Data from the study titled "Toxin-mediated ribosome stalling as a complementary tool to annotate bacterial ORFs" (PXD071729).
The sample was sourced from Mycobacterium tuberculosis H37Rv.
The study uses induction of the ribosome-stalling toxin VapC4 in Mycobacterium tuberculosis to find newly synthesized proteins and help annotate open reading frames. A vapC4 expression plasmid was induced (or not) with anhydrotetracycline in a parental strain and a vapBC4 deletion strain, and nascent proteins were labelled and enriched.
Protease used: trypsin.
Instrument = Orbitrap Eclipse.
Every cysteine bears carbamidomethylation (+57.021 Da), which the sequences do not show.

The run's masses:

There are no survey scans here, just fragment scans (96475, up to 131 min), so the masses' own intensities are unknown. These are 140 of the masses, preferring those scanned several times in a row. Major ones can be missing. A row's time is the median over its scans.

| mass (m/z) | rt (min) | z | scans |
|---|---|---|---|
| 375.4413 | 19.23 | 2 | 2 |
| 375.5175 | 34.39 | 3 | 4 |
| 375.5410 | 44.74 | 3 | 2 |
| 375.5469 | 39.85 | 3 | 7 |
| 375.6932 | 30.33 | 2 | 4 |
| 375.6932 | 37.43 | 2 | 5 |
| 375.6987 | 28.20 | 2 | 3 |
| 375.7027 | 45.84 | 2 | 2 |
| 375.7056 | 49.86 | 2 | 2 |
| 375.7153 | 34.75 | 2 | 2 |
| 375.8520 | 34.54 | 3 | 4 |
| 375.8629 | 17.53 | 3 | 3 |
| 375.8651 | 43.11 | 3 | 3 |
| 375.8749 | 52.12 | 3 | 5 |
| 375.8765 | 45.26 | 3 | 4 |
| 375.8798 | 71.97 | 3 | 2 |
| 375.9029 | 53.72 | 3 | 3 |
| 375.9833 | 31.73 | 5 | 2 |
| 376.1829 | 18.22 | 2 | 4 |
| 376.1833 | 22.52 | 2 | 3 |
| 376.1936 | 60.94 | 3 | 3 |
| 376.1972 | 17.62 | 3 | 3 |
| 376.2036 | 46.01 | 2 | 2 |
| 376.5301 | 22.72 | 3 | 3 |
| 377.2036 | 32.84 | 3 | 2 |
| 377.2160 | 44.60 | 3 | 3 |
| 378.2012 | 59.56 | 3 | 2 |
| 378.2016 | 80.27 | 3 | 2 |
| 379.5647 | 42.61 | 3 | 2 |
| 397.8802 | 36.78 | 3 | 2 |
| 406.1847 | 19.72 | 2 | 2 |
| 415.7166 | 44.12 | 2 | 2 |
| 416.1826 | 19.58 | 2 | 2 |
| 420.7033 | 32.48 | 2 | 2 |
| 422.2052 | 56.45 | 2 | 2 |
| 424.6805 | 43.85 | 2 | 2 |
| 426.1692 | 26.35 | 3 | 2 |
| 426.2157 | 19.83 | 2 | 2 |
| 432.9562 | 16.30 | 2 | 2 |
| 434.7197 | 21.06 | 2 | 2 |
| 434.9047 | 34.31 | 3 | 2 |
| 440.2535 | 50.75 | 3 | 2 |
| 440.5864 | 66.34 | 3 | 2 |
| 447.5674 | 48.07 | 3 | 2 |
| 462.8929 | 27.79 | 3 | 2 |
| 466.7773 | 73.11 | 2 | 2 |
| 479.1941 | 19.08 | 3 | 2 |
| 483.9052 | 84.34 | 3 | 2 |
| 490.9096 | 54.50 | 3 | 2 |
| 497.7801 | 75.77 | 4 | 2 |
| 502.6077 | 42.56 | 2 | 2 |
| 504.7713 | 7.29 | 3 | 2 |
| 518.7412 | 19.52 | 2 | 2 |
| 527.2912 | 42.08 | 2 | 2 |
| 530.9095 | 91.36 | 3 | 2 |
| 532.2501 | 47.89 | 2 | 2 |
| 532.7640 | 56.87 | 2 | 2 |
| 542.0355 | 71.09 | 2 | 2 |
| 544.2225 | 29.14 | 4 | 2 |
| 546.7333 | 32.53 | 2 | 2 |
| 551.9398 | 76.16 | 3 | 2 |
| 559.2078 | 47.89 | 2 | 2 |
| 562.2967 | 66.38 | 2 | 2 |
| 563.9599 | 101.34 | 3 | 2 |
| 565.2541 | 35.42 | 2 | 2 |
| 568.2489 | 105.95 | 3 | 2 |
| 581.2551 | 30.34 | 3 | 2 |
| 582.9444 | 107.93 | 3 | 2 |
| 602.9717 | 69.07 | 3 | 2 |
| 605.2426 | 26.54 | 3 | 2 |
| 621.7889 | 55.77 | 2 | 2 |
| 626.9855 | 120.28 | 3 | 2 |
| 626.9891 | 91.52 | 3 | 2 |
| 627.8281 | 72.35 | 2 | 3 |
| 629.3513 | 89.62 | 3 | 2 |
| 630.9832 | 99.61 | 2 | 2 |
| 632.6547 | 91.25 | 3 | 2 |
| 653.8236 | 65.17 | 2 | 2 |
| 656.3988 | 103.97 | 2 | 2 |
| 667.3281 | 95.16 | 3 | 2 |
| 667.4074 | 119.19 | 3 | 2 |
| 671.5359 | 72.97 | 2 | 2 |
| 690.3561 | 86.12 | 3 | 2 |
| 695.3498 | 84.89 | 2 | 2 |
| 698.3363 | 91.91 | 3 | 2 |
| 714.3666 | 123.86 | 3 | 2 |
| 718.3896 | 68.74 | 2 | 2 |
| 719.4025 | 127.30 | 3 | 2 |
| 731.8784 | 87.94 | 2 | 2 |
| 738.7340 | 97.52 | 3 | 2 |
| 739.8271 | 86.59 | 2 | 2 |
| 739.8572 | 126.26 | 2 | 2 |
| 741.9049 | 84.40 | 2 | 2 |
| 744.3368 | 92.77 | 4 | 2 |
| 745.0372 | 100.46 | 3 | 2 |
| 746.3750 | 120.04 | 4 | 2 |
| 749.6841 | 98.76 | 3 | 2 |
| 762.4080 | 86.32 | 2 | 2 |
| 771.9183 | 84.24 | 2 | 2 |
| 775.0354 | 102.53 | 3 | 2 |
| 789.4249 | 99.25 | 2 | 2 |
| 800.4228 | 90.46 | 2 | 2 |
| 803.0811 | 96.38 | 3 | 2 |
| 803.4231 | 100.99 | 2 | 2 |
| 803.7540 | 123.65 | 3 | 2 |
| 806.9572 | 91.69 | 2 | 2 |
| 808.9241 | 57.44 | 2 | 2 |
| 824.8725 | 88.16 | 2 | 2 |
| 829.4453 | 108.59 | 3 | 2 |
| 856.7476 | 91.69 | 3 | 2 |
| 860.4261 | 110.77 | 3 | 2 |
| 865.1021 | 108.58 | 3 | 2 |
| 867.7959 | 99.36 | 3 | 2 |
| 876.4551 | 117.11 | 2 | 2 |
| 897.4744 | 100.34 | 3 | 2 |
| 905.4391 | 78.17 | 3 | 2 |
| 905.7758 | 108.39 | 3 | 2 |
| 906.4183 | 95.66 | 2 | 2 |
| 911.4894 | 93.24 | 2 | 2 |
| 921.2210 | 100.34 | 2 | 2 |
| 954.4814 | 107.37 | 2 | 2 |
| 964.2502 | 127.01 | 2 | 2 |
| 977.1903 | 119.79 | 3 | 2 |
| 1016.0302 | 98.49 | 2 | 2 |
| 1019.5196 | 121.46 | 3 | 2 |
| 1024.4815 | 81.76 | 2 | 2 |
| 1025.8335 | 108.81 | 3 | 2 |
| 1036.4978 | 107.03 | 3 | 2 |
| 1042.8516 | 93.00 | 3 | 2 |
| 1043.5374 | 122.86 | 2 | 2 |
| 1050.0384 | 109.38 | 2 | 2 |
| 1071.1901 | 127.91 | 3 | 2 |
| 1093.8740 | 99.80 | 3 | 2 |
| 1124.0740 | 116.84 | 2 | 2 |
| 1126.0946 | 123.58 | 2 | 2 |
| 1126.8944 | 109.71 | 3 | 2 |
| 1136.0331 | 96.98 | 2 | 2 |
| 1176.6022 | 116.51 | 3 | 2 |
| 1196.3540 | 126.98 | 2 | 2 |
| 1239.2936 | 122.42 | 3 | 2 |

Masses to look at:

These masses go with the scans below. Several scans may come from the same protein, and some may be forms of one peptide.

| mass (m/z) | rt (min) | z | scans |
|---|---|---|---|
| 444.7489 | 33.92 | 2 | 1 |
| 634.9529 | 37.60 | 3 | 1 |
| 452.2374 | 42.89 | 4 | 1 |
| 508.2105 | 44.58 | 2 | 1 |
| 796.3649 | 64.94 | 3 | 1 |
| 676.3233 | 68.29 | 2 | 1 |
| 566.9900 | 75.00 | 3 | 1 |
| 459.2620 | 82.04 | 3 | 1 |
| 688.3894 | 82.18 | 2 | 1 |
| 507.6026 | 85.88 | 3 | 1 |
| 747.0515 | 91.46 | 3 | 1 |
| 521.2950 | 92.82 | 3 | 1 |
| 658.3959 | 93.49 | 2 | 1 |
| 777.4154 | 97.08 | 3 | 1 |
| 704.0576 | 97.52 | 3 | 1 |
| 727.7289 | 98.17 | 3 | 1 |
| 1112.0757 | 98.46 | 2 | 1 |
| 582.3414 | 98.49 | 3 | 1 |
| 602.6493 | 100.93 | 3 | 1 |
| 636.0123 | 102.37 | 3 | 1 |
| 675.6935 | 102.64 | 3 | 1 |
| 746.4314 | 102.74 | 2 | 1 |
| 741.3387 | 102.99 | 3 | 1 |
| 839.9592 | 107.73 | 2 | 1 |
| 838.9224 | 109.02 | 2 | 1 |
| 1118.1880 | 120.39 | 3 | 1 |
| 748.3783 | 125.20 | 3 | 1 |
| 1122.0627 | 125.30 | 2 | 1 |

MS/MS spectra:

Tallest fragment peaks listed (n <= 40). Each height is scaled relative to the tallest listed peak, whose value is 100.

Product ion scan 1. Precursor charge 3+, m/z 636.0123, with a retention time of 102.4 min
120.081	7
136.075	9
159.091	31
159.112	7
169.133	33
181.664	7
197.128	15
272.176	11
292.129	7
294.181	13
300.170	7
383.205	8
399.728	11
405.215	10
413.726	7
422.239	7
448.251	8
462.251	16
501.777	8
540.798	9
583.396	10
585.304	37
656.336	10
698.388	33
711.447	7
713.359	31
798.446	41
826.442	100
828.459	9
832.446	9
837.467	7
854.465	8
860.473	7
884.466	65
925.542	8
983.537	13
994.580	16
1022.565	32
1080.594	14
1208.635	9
Rank 1: SVTRPDGLPVWIYQFK, 99%
Annotated peaks:
826.442	b8
884.466	y6
798.446	a8
585.304	y4
169.133	int PV-28
698.388	y5
1022.565	b10
159.091	Imm-W
713.359	b7
462.251	b9^2
197.128	int PV
1080.594	y8
294.181	y2
983.537	y7
272.176	int WI-28
405.215	y3-17
656.336	b6
540.798	y8^2
136.075	Imm-Y
1208.635	b11
383.205	int PVW
159.112	a2
422.239	y3
292.129	int YQ
413.726	b8^2
120.081	Imm-F
300.170	int WI
860.473	y14^2

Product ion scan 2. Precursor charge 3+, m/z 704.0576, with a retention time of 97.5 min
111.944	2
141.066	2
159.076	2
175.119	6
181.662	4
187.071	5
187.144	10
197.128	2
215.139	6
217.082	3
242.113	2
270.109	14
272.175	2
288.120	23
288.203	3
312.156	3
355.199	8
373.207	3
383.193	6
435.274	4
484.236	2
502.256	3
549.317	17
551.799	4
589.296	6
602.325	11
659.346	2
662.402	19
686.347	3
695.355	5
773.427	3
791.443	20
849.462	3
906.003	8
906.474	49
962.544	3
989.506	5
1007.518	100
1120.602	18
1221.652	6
Rank 1: WLLNYRPQPLAVGAEINR, 90%
Annotated peaks:
602.325	y5
906.003	y16^2
175.119	y1
849.462	y15^2
962.544	y17^2
659.346	y6
272.175	a2

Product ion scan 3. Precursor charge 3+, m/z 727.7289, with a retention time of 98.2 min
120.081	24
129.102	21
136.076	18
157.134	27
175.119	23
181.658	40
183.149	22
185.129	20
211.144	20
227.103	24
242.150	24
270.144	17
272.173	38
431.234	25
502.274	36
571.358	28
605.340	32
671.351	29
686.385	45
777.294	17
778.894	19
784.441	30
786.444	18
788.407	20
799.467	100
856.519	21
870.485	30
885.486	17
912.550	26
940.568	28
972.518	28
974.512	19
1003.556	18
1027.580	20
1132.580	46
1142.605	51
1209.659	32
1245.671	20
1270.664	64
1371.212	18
Rank 1: RSEAGIGLTSPELATLMAHVK, 90%
Annotated peaks:
1209.659	y11
605.340	y11^2
784.441	b8
870.485	y8
671.351	b7
972.518	b10
129.102	y1-18
885.486	b9
Looks chimeric with: ALGADDIIDTVVPR (2+, m/z 727.90): y1 175.119, b2 185.129, b3 242.150, y2 272.173, y5 571.358, y6 686.385, y7 799.467, y9 1027.580, y10 1142.605, y12 1270.664

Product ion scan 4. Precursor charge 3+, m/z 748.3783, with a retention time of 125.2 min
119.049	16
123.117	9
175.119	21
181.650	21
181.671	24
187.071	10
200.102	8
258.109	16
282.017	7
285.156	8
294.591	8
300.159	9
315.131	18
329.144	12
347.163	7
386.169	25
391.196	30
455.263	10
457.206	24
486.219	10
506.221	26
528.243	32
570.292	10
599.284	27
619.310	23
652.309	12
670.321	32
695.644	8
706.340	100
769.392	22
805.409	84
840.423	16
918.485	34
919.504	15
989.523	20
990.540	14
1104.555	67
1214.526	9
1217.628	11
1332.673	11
Rank 1: DAQAAAAAVAADIDALVSLDTDR, 99%
Annotated peaks:
706.340	y6
805.409	y7
1104.555	y10
918.485	y8
670.321	b8
528.243	b6
391.196	y3
599.284	b7
506.221	y4
386.169	b4
457.206	b5
619.310	y5
769.392	b9
175.119	y1
989.523	y9
315.131	b3
840.423	b10
258.109	int AAD
652.309	b8-18
1332.673	y12
1217.628	y11
187.071	b2
300.159	int ADI
285.156	int AAAA
200.102	int AQ

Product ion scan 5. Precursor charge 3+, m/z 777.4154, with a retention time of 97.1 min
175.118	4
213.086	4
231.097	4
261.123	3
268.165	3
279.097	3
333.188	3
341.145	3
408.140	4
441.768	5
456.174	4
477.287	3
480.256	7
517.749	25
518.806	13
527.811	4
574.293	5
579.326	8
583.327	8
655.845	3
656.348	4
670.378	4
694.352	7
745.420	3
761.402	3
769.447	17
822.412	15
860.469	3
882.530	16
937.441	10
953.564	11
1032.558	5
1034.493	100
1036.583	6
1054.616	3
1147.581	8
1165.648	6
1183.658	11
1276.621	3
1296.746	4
Rank 1: LGLKEEVLATELPDQDVFASR, 99%
Annotated peaks:
1034.493	y9
517.749	y9^2
769.447	b7
882.530	b8
822.412	y7
518.806	b10-18^2
953.564	b9
1183.658	b11
937.441	y8
579.326	y5
583.327	b11-18^2
1147.581	y10
480.256	y4
694.352	y6
1165.648	b11-18
574.293	y10^2
441.768	b8^2
213.086	int PD
456.174	int PDQD
527.811	b10^2
1296.746	b12
670.378	b6
231.097	int TE
175.118	y1
477.287	b9^2
333.188	y3
1054.616	b10
341.145	int PDQ
1276.621	y11

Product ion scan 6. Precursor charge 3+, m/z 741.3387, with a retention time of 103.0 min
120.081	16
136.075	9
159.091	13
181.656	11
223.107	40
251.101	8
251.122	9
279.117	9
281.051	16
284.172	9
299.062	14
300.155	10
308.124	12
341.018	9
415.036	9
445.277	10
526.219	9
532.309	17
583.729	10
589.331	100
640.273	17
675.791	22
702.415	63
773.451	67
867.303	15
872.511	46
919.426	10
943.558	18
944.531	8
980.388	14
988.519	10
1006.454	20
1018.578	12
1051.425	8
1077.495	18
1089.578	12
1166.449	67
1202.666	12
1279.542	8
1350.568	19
Rank 1: SYGFWLGDAFASGGSVGYDHK selected as M+1, 90%
Annotated peaks:
223.107	a2
1006.454	y10
1077.495	y11
120.081	Imm-F
159.091	Imm-W
308.124	b3
919.426	y9
136.075	Imm-Y
284.172	y2
251.101	b2

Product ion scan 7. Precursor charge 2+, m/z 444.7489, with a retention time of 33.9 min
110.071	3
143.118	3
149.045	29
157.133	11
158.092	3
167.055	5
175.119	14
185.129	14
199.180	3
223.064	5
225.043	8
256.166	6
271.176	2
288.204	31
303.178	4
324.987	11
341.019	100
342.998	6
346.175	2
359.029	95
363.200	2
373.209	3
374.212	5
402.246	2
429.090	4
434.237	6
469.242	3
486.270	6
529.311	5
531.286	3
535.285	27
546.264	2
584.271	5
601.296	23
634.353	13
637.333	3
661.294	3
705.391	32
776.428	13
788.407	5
Rank 1: RTLDDIR, 85%
Annotated peaks:
288.204	y2
601.296	b5
175.119	y1
486.270	b4
584.271	b5-17
158.092	y1-17
469.242	b4-17
271.176	y2-17
Looks chimeric with: LAAVTASTR (2+, m/z 445.26): b2 185.129, b3 256.166, y3 363.200, y4 434.237, y5 535.285, y6 634.353, y7 705.391, y8 776.428

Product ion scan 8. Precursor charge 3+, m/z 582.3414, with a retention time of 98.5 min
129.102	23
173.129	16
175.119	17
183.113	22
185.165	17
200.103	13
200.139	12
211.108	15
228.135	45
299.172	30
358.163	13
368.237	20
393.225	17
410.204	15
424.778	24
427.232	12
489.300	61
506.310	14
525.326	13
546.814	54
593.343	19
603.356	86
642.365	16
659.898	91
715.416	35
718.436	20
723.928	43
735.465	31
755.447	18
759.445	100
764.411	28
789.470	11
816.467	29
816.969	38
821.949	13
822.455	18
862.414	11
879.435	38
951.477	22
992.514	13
Rank 1: LNAQLIDELPLPRPR, 99%
Annotated peaks:
759.445	y13^2
659.898	y11^2
603.356	y10^2
489.300	y8^2
546.814	y9^2
228.135	b2
723.928	y12^2
816.969	y14^2 13C
715.416	y12-17^2
735.465	y6
299.172	b3
816.467	y14^2
424.778	y7^2
718.436	y6-17
368.237	y6^2
175.119	y1
211.108	b2-17
410.204	b4-17
200.103	int AQ
358.163	int IDE
525.326	y4
200.139	a2
427.232	b4
Looks chimeric with: AKPTLMLLDGNSLAFR (3+, m/z 582.99): y3 393.225, y4 506.310, y5 593.343, b6 642.365, b7 755.447, y7 764.411, y8 879.435, y9 992.514

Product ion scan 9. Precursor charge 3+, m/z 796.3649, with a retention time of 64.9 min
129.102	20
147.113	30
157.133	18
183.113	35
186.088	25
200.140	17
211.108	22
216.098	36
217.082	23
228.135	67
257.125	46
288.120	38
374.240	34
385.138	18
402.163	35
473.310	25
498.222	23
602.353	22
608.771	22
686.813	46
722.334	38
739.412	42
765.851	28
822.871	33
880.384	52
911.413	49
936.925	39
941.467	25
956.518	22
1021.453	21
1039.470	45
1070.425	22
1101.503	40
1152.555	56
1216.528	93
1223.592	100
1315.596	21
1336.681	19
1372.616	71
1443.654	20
Rank 1: INTDALDNSAGVDCSDHEVNIK, 99%
Annotated peaks:
1216.528	y10
1372.616	y12
228.135	b2
880.384	y16^2
686.813	y12^2
739.412	y6
1101.503	y9
936.925	y17^2
722.334	y13^2
288.120	int TDA
216.098	int NT
402.163	int NTDA
374.240	y3
822.871	y15^2
147.113	y1
765.851	y14^2
473.310	y4
941.467	y8
217.082	int TD
498.222	b5-17
602.353	y5
211.108	b2-17
608.771	y10^2
1315.596	y11
1021.453	y19-17^2
1443.654	y13
129.102	y1-18
200.140	a2

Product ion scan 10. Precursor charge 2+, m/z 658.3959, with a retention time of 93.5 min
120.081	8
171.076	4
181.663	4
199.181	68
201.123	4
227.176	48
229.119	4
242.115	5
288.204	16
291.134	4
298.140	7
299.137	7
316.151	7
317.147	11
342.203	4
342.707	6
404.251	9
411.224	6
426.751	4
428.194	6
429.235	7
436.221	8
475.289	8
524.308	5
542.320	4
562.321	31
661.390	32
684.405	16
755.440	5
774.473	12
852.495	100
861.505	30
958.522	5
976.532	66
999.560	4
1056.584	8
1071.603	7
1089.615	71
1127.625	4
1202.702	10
Rank 1: ILIDSLVSAGTVK, 99%
Annotated peaks:
1089.615	y11
199.181	a2
976.532	y10
227.176	b2
661.390	y7
562.321	y6
861.505	y9
774.473	y8
1202.702	y12
404.251	y4
475.289	y5
316.151	int IDS
429.235	int LIDS
298.140	int IDS-18
1071.603	y11-18
958.522	y10-18
524.308	b5-18
229.119	int ID
542.320	b5
201.123	int SL
342.203	int LID
Looks chimeric with: STAGFPAPLADLR (2+, m/z 658.35): y2 288.204, b4 317.147, y6 684.405, y7 755.440, y8 852.495, y9 999.560, y10 1056.584, y11 1127.625

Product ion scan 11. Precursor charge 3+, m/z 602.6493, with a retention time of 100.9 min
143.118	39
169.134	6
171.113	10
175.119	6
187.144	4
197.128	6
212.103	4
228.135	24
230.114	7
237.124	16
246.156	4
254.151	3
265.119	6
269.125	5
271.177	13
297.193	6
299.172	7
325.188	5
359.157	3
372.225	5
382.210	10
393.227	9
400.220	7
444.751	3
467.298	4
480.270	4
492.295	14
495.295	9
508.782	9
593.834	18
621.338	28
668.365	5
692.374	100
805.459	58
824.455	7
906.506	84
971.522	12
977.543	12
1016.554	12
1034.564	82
Rank 1: TYVATDAIFGVGHIWR, 90%
Annotated peaks:
237.124	a2
971.522	y8
824.455	y7
175.119	y1
265.119	b2
668.365	y5
Looks chimeric with: GIGATIAEVFAR (2+, m/z 602.84): b2 171.113, b3 228.135, y2 246.156, b4 299.172, y3 393.227, b5 400.220, y4 492.295, y5 621.338, y6 692.374, y7 805.459, y8 906.506, y9 977.543, y10 1034.564

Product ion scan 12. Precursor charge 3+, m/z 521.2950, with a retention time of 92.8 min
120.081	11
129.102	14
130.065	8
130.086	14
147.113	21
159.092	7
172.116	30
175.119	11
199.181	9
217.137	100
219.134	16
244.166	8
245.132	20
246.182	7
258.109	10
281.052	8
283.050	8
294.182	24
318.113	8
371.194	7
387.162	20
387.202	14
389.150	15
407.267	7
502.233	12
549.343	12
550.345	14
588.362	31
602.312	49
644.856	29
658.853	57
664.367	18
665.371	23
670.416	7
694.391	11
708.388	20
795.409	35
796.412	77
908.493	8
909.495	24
Rank 1: RDDFRTEILGLVK, 90%
Annotated peaks:
658.853	b11^2
602.312	b10^2
588.362	y10^2
147.113	y1
708.388	b12^2
387.162	b3
130.086	y1-17
387.202	int RTE
129.102	y1-18
120.081	Imm-F
694.391	y12-18^2
246.182	y2
Looks chimeric with: MLMDAAIFK (2+, m/z 520.27): b2 245.132, y2 294.182, y3 407.267, y5 549.343, y6 664.367, y7 795.409, y8 908.493

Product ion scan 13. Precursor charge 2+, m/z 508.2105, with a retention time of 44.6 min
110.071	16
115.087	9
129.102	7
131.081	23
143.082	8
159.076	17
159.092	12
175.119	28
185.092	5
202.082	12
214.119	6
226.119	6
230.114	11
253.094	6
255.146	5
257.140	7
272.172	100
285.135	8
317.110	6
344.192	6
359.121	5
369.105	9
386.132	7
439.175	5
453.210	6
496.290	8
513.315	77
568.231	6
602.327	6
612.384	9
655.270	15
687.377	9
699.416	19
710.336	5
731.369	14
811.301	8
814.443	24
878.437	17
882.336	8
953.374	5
Rank 1: SSWSDYDR, 90%
Annotated peaks:
175.119	y1
655.270	y5
159.092	Imm-W
453.210	y3
568.231	y4
Looks chimeric with: SNDSVPQLR (2+, m/z 508.26): b2 202.082, b3 317.110, y4 513.315, y5 612.384, y6 699.416, y7 814.443

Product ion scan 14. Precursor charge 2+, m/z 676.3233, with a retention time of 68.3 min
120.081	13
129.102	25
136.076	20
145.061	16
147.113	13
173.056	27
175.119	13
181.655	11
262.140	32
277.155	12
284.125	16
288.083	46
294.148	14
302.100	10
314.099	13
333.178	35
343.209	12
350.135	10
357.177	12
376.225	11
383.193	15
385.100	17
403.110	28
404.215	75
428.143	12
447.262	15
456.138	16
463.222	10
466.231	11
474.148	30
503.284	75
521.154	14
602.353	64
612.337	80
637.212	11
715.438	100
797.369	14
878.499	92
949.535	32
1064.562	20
Rank 1: DGDDAYLVVAADK, 99%
Annotated peaks:
715.438	y7
878.499	y8
404.215	y4
503.284	y5
602.353	y6
288.083	b3
333.178	y3
262.140	y2
949.535	y9
474.148	b5
403.110	b4
173.056	b2
129.102	y1-18
136.076	Imm-Y
1064.562	y10
385.100	b4-18
145.061	a2
456.138	b5-18
447.262	int AYLV
147.113	y1
357.177	int VAAD
277.155	int YL
376.225	int YLV
637.212	b6
302.100	int DDA
463.222	int DAYL
350.135	int DAY

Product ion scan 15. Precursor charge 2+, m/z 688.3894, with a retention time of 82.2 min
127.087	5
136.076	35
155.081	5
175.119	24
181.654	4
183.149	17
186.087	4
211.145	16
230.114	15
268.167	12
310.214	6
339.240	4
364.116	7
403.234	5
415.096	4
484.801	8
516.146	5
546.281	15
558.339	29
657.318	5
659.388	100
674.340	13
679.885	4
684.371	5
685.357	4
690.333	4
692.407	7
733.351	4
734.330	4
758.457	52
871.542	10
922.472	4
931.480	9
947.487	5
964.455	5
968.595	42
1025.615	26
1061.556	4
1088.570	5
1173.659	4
Rank 1: LAIRDDIYGALR, 90%
Annotated peaks:
136.076	Imm-Y
175.119	y1
692.407	y6
684.371	b6
1088.570	b10
922.472	y8
679.885	parent-17^2
1173.659	y10-18
1061.556	y9-17
Looks chimeric with: ADYGPLVTGAALAR (2+, m/z 687.87): y6 558.339, y7 659.388, y8 758.457, y9 871.542, y10 968.595, y11 1025.615

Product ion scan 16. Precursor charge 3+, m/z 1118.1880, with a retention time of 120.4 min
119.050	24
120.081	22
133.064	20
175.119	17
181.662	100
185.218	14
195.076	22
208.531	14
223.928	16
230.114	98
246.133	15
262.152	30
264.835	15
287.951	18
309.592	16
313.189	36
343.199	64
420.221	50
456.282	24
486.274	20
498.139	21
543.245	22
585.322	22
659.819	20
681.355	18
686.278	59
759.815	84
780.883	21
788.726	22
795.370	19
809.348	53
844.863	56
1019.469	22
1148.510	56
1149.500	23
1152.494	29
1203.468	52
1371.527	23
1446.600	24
Rank 1: TQLLESMTDEVAQLVLADNEDQNDLM(ox)GTSR, 90%
Annotated peaks:
230.114	b2
343.199	b3
1148.510	b10
420.221	y4
313.189	int AQL
262.152	y2
1152.494	y10
456.282	b4
1019.469	b9
585.322	b5
795.370	y7
175.119	y1

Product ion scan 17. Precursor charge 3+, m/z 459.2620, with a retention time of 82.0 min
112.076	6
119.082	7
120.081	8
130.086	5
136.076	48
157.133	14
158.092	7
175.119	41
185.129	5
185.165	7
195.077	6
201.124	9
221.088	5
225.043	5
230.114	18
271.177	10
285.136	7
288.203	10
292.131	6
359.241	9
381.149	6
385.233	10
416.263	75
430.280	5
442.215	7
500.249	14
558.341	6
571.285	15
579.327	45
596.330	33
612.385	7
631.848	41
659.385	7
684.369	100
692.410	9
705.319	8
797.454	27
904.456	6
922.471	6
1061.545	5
The same neutral mass as scan 15, at another charge and at about the same time. The peaks in common include scan 15's b6, y1, y6 and y8.
Rank 1: LAIRDDIYGALR, 99%
Annotated peaks:
684.369	b6
416.263	y4
136.076	Imm-Y
579.327	y5
175.119	y1
631.848	y11^2
596.330	y10^2
797.454	b7
157.133	a2
500.249	int IRDD
288.203	y2
271.177	y2-17
692.410	y6
359.241	y3
158.092	y1-17
292.131	int YGA
922.471	y8
904.456	y8-18
185.129	b2
1061.545	y9-17

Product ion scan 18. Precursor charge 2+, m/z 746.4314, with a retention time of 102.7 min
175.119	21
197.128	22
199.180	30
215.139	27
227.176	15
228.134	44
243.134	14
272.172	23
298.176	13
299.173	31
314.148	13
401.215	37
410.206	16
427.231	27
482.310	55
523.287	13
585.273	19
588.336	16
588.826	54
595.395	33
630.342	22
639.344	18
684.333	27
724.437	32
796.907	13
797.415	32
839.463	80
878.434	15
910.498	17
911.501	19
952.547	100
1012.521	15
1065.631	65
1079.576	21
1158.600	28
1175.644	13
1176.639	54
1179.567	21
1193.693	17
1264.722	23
Relative to scan 8, the neutral mass is about 253.15 Da lighter. Recurring here: that scan's b2, b3, b4 and y1. Shifted by that mass: that scan's y4 to 272.172 (y2 here), y6 to 482.310 (y4 here).
Rank 1: LNAQLIDELPLPR, 99%
Annotated peaks:
952.547	y8
839.463	y7
1065.631	y9
482.310	y4
228.134	b2
595.395	y5
724.437	y6
299.173	b3
199.180	int LI-28
215.139	int EL-28
427.231	b4
272.172	y2
1264.722	y11
175.119	y1
1193.693	y10
410.206	b4-17
227.176	int LI
243.134	int EL
523.287	b5-17
314.148	int NAQ

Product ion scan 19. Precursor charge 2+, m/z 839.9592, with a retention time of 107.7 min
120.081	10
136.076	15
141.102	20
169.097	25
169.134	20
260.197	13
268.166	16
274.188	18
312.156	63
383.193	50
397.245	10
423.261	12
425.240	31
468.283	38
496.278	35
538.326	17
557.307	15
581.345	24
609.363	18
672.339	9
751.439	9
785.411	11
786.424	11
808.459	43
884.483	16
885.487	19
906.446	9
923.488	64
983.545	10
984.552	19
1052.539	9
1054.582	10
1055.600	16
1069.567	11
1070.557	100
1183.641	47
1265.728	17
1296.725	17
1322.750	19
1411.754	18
Rank 1: APVDLLFN(deam)GGIGTYIK, 99%
Annotated peaks:
1070.557	y10
923.488	y9
312.156	int PVD
383.193	b4
1183.641	y11
808.459	y8
468.283	a5
496.278	b5
425.240	int PVDL
169.097	b2
141.102	a2
609.363	b6
1411.754	y13
538.326	int PVDLL
1296.725	y12
268.166	b3
136.076	Imm-Y
260.197	y2
423.261	y3
120.081	Imm-F
1052.539	y10-18
751.439	y7

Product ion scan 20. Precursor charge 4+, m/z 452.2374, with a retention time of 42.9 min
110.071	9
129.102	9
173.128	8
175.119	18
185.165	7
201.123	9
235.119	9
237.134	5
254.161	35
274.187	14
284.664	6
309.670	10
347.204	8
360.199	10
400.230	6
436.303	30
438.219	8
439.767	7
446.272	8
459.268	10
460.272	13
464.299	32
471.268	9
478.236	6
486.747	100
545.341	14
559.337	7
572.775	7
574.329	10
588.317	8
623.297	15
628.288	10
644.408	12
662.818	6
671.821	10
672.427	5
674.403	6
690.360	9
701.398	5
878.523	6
Rank 1: RPPLPTGDPAADRDATR, 99%
Annotated peaks:
486.747	y9^2
254.161	b2
464.299	b4
436.303	a4
175.119	y1
623.297	y12^2
309.670	y5^2
671.821	y13^2
347.204	y3
438.219	y8^2
572.775	y11^2
662.818	y13-18^2
478.236	y9-17^2
237.134	b2-17
Looks chimeric with: RKDAPAEGTPHVVLTGR (4+, m/z 451.75): b3 400.230, y4 446.272, b4 471.268, y5 545.341, y6 644.408, y8 878.523

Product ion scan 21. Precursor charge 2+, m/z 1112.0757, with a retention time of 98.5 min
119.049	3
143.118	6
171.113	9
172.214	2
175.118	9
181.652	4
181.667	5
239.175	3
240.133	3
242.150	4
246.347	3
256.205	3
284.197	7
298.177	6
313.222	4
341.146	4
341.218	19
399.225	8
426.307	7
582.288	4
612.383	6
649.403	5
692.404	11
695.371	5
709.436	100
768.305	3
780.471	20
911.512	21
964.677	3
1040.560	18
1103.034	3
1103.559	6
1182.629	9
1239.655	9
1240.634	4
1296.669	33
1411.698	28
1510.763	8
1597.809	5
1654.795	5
Rank 1: AVLGIDGSVDGGAAEMAPPNLIR, 99%
Annotated peaks:
709.436	y6
1296.669	y13
1411.698	y14
911.512	y8
780.471	y7
341.218	b4
1040.560	y9
692.404	y6-17
175.118	y1
1182.629	y11
171.113	b2
1239.655	y12
1510.763	y15
399.225	int LGID
284.197	b3
143.118	a2
612.383	y5
1103.559	parent-17^2
695.371	b8-18
1597.809	y16
313.222	a4
256.205	a3

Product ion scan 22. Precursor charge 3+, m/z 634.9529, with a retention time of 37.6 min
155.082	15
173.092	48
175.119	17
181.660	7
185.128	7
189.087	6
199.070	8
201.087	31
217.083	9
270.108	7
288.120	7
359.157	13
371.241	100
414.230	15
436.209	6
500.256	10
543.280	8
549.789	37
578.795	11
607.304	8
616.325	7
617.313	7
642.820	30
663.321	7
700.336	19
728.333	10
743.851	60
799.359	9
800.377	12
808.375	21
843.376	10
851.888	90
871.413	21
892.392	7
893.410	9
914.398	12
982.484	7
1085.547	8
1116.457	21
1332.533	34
Rank 1: AESESDADVGDRANDPVR, 99%
Annotated peaks:
371.241	y3
851.888	y16^2
743.851	y14^2
173.092	a2
549.789	y10^2
201.087	b2
642.820	y12^2
808.375	y15^2
700.336	y13^2
175.119	y1
414.230	y7^2
500.256	y9^2
843.376	y16-17^2
799.359	y15-18^2
217.083	int ES
199.070	int ES-18
607.304	y11^2
982.484	y9-17
270.108	b3-18
288.120	b3
189.087	int ES-28
Looks chimeric with: LATIAHQCEVK (2+, m/z 635.33): b2 185.128, y5 663.321, y6 800.377, y7 871.413, y9 1085.547

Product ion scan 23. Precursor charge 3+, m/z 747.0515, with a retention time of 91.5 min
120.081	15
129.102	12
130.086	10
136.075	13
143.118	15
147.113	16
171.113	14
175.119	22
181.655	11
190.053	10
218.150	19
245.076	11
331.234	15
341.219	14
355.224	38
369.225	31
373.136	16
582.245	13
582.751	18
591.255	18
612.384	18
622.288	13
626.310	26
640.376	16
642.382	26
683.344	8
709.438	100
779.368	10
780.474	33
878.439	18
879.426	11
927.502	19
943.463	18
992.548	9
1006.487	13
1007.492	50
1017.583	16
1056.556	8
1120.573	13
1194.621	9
Relative to scan 21, the neutral mass is about 16.00 Da heavier. Recurring here: scan 21's b2, b4, y1, y5, y6 and y7. Shifted by that mass: that scan's y8 to 927.502, y9 to 1056.556.
Rank 1: AVLGIDGSVDGGAAEM(ox)APPNLIR, 90%
Annotated peaks:
709.438	y6
355.224	y6^2
780.474	y7
175.119	y1
927.502	y8
612.384	y5
143.118	a2
341.219	b4
171.113	b2
992.548	y9-64
1056.556	y9

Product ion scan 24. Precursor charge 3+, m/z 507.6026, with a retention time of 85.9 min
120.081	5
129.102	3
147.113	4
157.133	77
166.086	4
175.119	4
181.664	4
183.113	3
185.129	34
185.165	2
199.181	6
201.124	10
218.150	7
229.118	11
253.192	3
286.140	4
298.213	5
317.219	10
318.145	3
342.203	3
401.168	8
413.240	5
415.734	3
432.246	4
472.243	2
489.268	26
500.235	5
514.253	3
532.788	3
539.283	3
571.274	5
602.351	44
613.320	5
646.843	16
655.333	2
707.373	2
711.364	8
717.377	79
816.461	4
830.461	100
Rank 1: VEIDRFNELVMR, 90%
Annotated peaks:
646.843	y10^2
229.118	b2
201.124	a2
711.364	y11^2
120.081	Imm-F
175.119	y1
342.203	b3
532.788	y8^2
Looks chimeric with: ALLDLGDVAK (2+, m/z 507.80): y1 147.113, b2 185.129, y2 218.150, b3 298.213, y3 317.219, b4 413.240, y4 432.246, y5 489.268, y6 602.351, y7 717.377, y8 830.461

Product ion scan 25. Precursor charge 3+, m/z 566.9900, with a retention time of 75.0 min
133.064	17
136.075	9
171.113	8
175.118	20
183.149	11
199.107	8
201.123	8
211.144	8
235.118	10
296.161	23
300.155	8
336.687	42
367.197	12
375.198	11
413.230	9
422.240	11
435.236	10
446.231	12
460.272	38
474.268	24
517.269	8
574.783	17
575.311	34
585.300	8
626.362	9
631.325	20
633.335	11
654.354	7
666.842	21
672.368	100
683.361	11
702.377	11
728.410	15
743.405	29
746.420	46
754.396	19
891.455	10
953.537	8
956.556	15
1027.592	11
Rank 1: ISPHPTIPLAPTVAER, 99%
Annotated peaks:
672.368	y6
746.420	b7
336.687	y6^2
575.311	y5
743.405	y7
474.268	y4
175.118	y1
956.556	b9
728.410	b7-18
375.198	y3
422.240	b8^2
183.149	int IP-28
633.335	b6
1027.592	b10
235.118	int PH
435.236	b4
413.230	b8-18^2
171.113	int VA
211.144	int IP
953.537	y9
201.123	b2
300.155	int VAE
199.107	int PT
654.354	y6-18

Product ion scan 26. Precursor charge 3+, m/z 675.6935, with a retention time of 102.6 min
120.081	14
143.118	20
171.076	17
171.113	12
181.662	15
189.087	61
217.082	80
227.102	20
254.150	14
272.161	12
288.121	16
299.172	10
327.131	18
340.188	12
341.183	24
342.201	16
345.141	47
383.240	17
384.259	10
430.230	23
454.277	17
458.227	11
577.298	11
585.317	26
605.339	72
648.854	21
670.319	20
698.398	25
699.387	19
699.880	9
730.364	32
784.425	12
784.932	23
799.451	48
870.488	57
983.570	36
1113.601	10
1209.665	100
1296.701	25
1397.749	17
Against scan 3, the neutral mass is about 156.11 Da lighter. The peaks in common include that scan's y8, y11 and y11^2.
Rank 1: SEAGIGLTSPELATLMAHVK, 99%
Annotated peaks:
1209.665	y11
217.082	b2
605.339	y11^2
189.087	a2
870.488	y8
799.451	y7
345.141	b4
983.570	y9
585.317	y5
698.398	y6
1296.701	y12
430.230	a5
648.854	y12^2
143.118	int GI-28
227.102	int PE
699.387	y13^2
327.131	b4-18
454.277	y4
383.240	y3
1397.749	y13
288.121	b3
254.150	int GLT-18
171.113	int GI
340.188	int PEL
272.161	int GLT
784.425	y15^2
458.227	b5
299.172	int AGIG

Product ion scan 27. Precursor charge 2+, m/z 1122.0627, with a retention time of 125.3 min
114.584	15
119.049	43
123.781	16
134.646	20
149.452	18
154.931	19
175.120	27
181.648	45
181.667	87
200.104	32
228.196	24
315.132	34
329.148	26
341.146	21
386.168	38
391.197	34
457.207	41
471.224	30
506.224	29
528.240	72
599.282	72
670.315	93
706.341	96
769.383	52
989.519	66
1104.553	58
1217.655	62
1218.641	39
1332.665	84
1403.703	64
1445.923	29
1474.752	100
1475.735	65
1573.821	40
The same neutral mass as scan 4, at another charge and at about the same time. The peaks in common include that scan's y1, y3, y4, y6, y9, y10, y11 and y12.
Rank 1: DAQAAAAAVAADIDALVSLDTDR, 99%
Annotated peaks:
1474.752	y14
706.341	y6
670.315	b8
1332.665	y12
599.282	b7
528.240	b6
989.519	y9
1403.703	y13
1217.655	y11
1104.553	y10
769.383	b9
457.207	b5
1573.821	y15
386.168	b4
391.197	y3
315.132	b3
200.104	int AQ
506.224	y4
175.120	y1

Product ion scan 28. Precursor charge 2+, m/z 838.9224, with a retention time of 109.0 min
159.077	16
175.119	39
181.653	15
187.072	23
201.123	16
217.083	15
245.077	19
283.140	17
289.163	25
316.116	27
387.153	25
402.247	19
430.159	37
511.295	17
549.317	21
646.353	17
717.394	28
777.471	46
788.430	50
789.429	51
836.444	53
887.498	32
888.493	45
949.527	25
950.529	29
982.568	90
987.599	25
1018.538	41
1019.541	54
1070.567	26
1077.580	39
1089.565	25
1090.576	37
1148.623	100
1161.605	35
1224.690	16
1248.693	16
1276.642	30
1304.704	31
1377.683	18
Rank 1: DEQGVAQLTWFLGGR, 99%
Annotated peaks:
1148.623	y10
836.444	y7
175.119	y1
1077.580	y9
430.159	b4
1304.704	y12
950.529	y8 13C
949.527	y8
289.163	y3
549.317	y5
245.077	b2
402.247	y4
217.083	a2
Looks chimeric with: VSITDAAMVAAATLADR (2+, m/z 838.44): y6 646.353, y7 717.394, y8 788.430, y9 887.498, y10 1018.538

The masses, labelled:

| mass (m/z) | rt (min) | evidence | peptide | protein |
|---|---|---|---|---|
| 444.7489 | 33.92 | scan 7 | RTLDDIR | gdh |
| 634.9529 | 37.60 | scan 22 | AESESDADVGDRANDPVR | gdh |
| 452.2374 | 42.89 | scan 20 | RPPLPTGDPAADRDATR | gdh |
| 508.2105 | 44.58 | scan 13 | SSWSDYDR | gdh |
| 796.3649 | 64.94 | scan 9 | INTDALDNSAGVDCSDHEVNIK | gdh |
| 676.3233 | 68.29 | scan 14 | DGDDAYLVVAADK | gdh |
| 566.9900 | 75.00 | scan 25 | ISPHPTIPLAPTVAER | gdh |
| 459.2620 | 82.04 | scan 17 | LAIRDDIYGALR | gdh |
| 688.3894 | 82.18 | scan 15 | LAIRDDIYGALR | gdh |
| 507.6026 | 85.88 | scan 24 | VEIDRFNELVMR | gdh |
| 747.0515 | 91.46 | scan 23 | AVLGIDGSVDGGAAEM(ox)APPNLIR | gdh |
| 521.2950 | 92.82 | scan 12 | RDDFRTEILGLVK | gdh |
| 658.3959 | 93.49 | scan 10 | ILIDSLVSAGTVK | gdh |
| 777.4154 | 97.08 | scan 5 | LGLKEEVLATELPDQDVFASR | gdh |
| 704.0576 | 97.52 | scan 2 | WLLNYRPQPLAVGAEINR | gdh |
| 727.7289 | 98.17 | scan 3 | RSEAGIGLTSPELATLMAHVK | gdh |
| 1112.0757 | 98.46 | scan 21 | AVLGIDGSVDGGAAEMAPPNLIR | gdh |
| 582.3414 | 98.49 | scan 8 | LNAQLIDELPLPRPR | gdh |
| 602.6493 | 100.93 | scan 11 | TYVATDAIFGVGHIWR | gdh |
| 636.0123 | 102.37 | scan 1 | SVTRPDGLPVWIYQFK | gdh |
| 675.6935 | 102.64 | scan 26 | SEAGIGLTSPELATLMAHVK | gdh |
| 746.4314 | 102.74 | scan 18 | LNAQLIDELPLPR | gdh |
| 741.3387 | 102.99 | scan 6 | SYGFWLGDAFASGGSVGYDHK selected as M+1 | gdh |
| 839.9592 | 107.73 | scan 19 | APVDLLFN(deam)GGIGTYIK | gdh |
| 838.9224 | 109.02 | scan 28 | DEQGVAQLTWFLGGR | gdh |
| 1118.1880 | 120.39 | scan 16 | TQLLESMTDEVAQLVLADNEDQNDLM(ox)GTSR | gdh |
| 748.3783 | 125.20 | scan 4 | DAQAAAAAVAADIDALVSLDTDR | gdh |
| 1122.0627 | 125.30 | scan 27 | DAQAAAAAVAADIDALVSLDTDR | gdh |

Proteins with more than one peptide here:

- Scans 1, 2, 3, 4, 5, 6, 7, 8, 9, 10, 11, 12, 13, 14, 15, 16, 17, 18, 19, 20, 21, 22, 23, 24, 25, 26, 27 and 28: 25 peptides of NAD-specific glutamate dehydrogenase (gdh, O53203). These scans cover residues 552-566, 591-622, 641-652, 716-738, 773-787, 818-830, 852-868, 906-918, 933-953, 1040-1047, 1072-1094, 1099-1132, 1166-1200, 1205-1234, 1273-1314, 1375-1390, 1419-1436, 1541-1552 and 1588-1594 of its 1624 residues.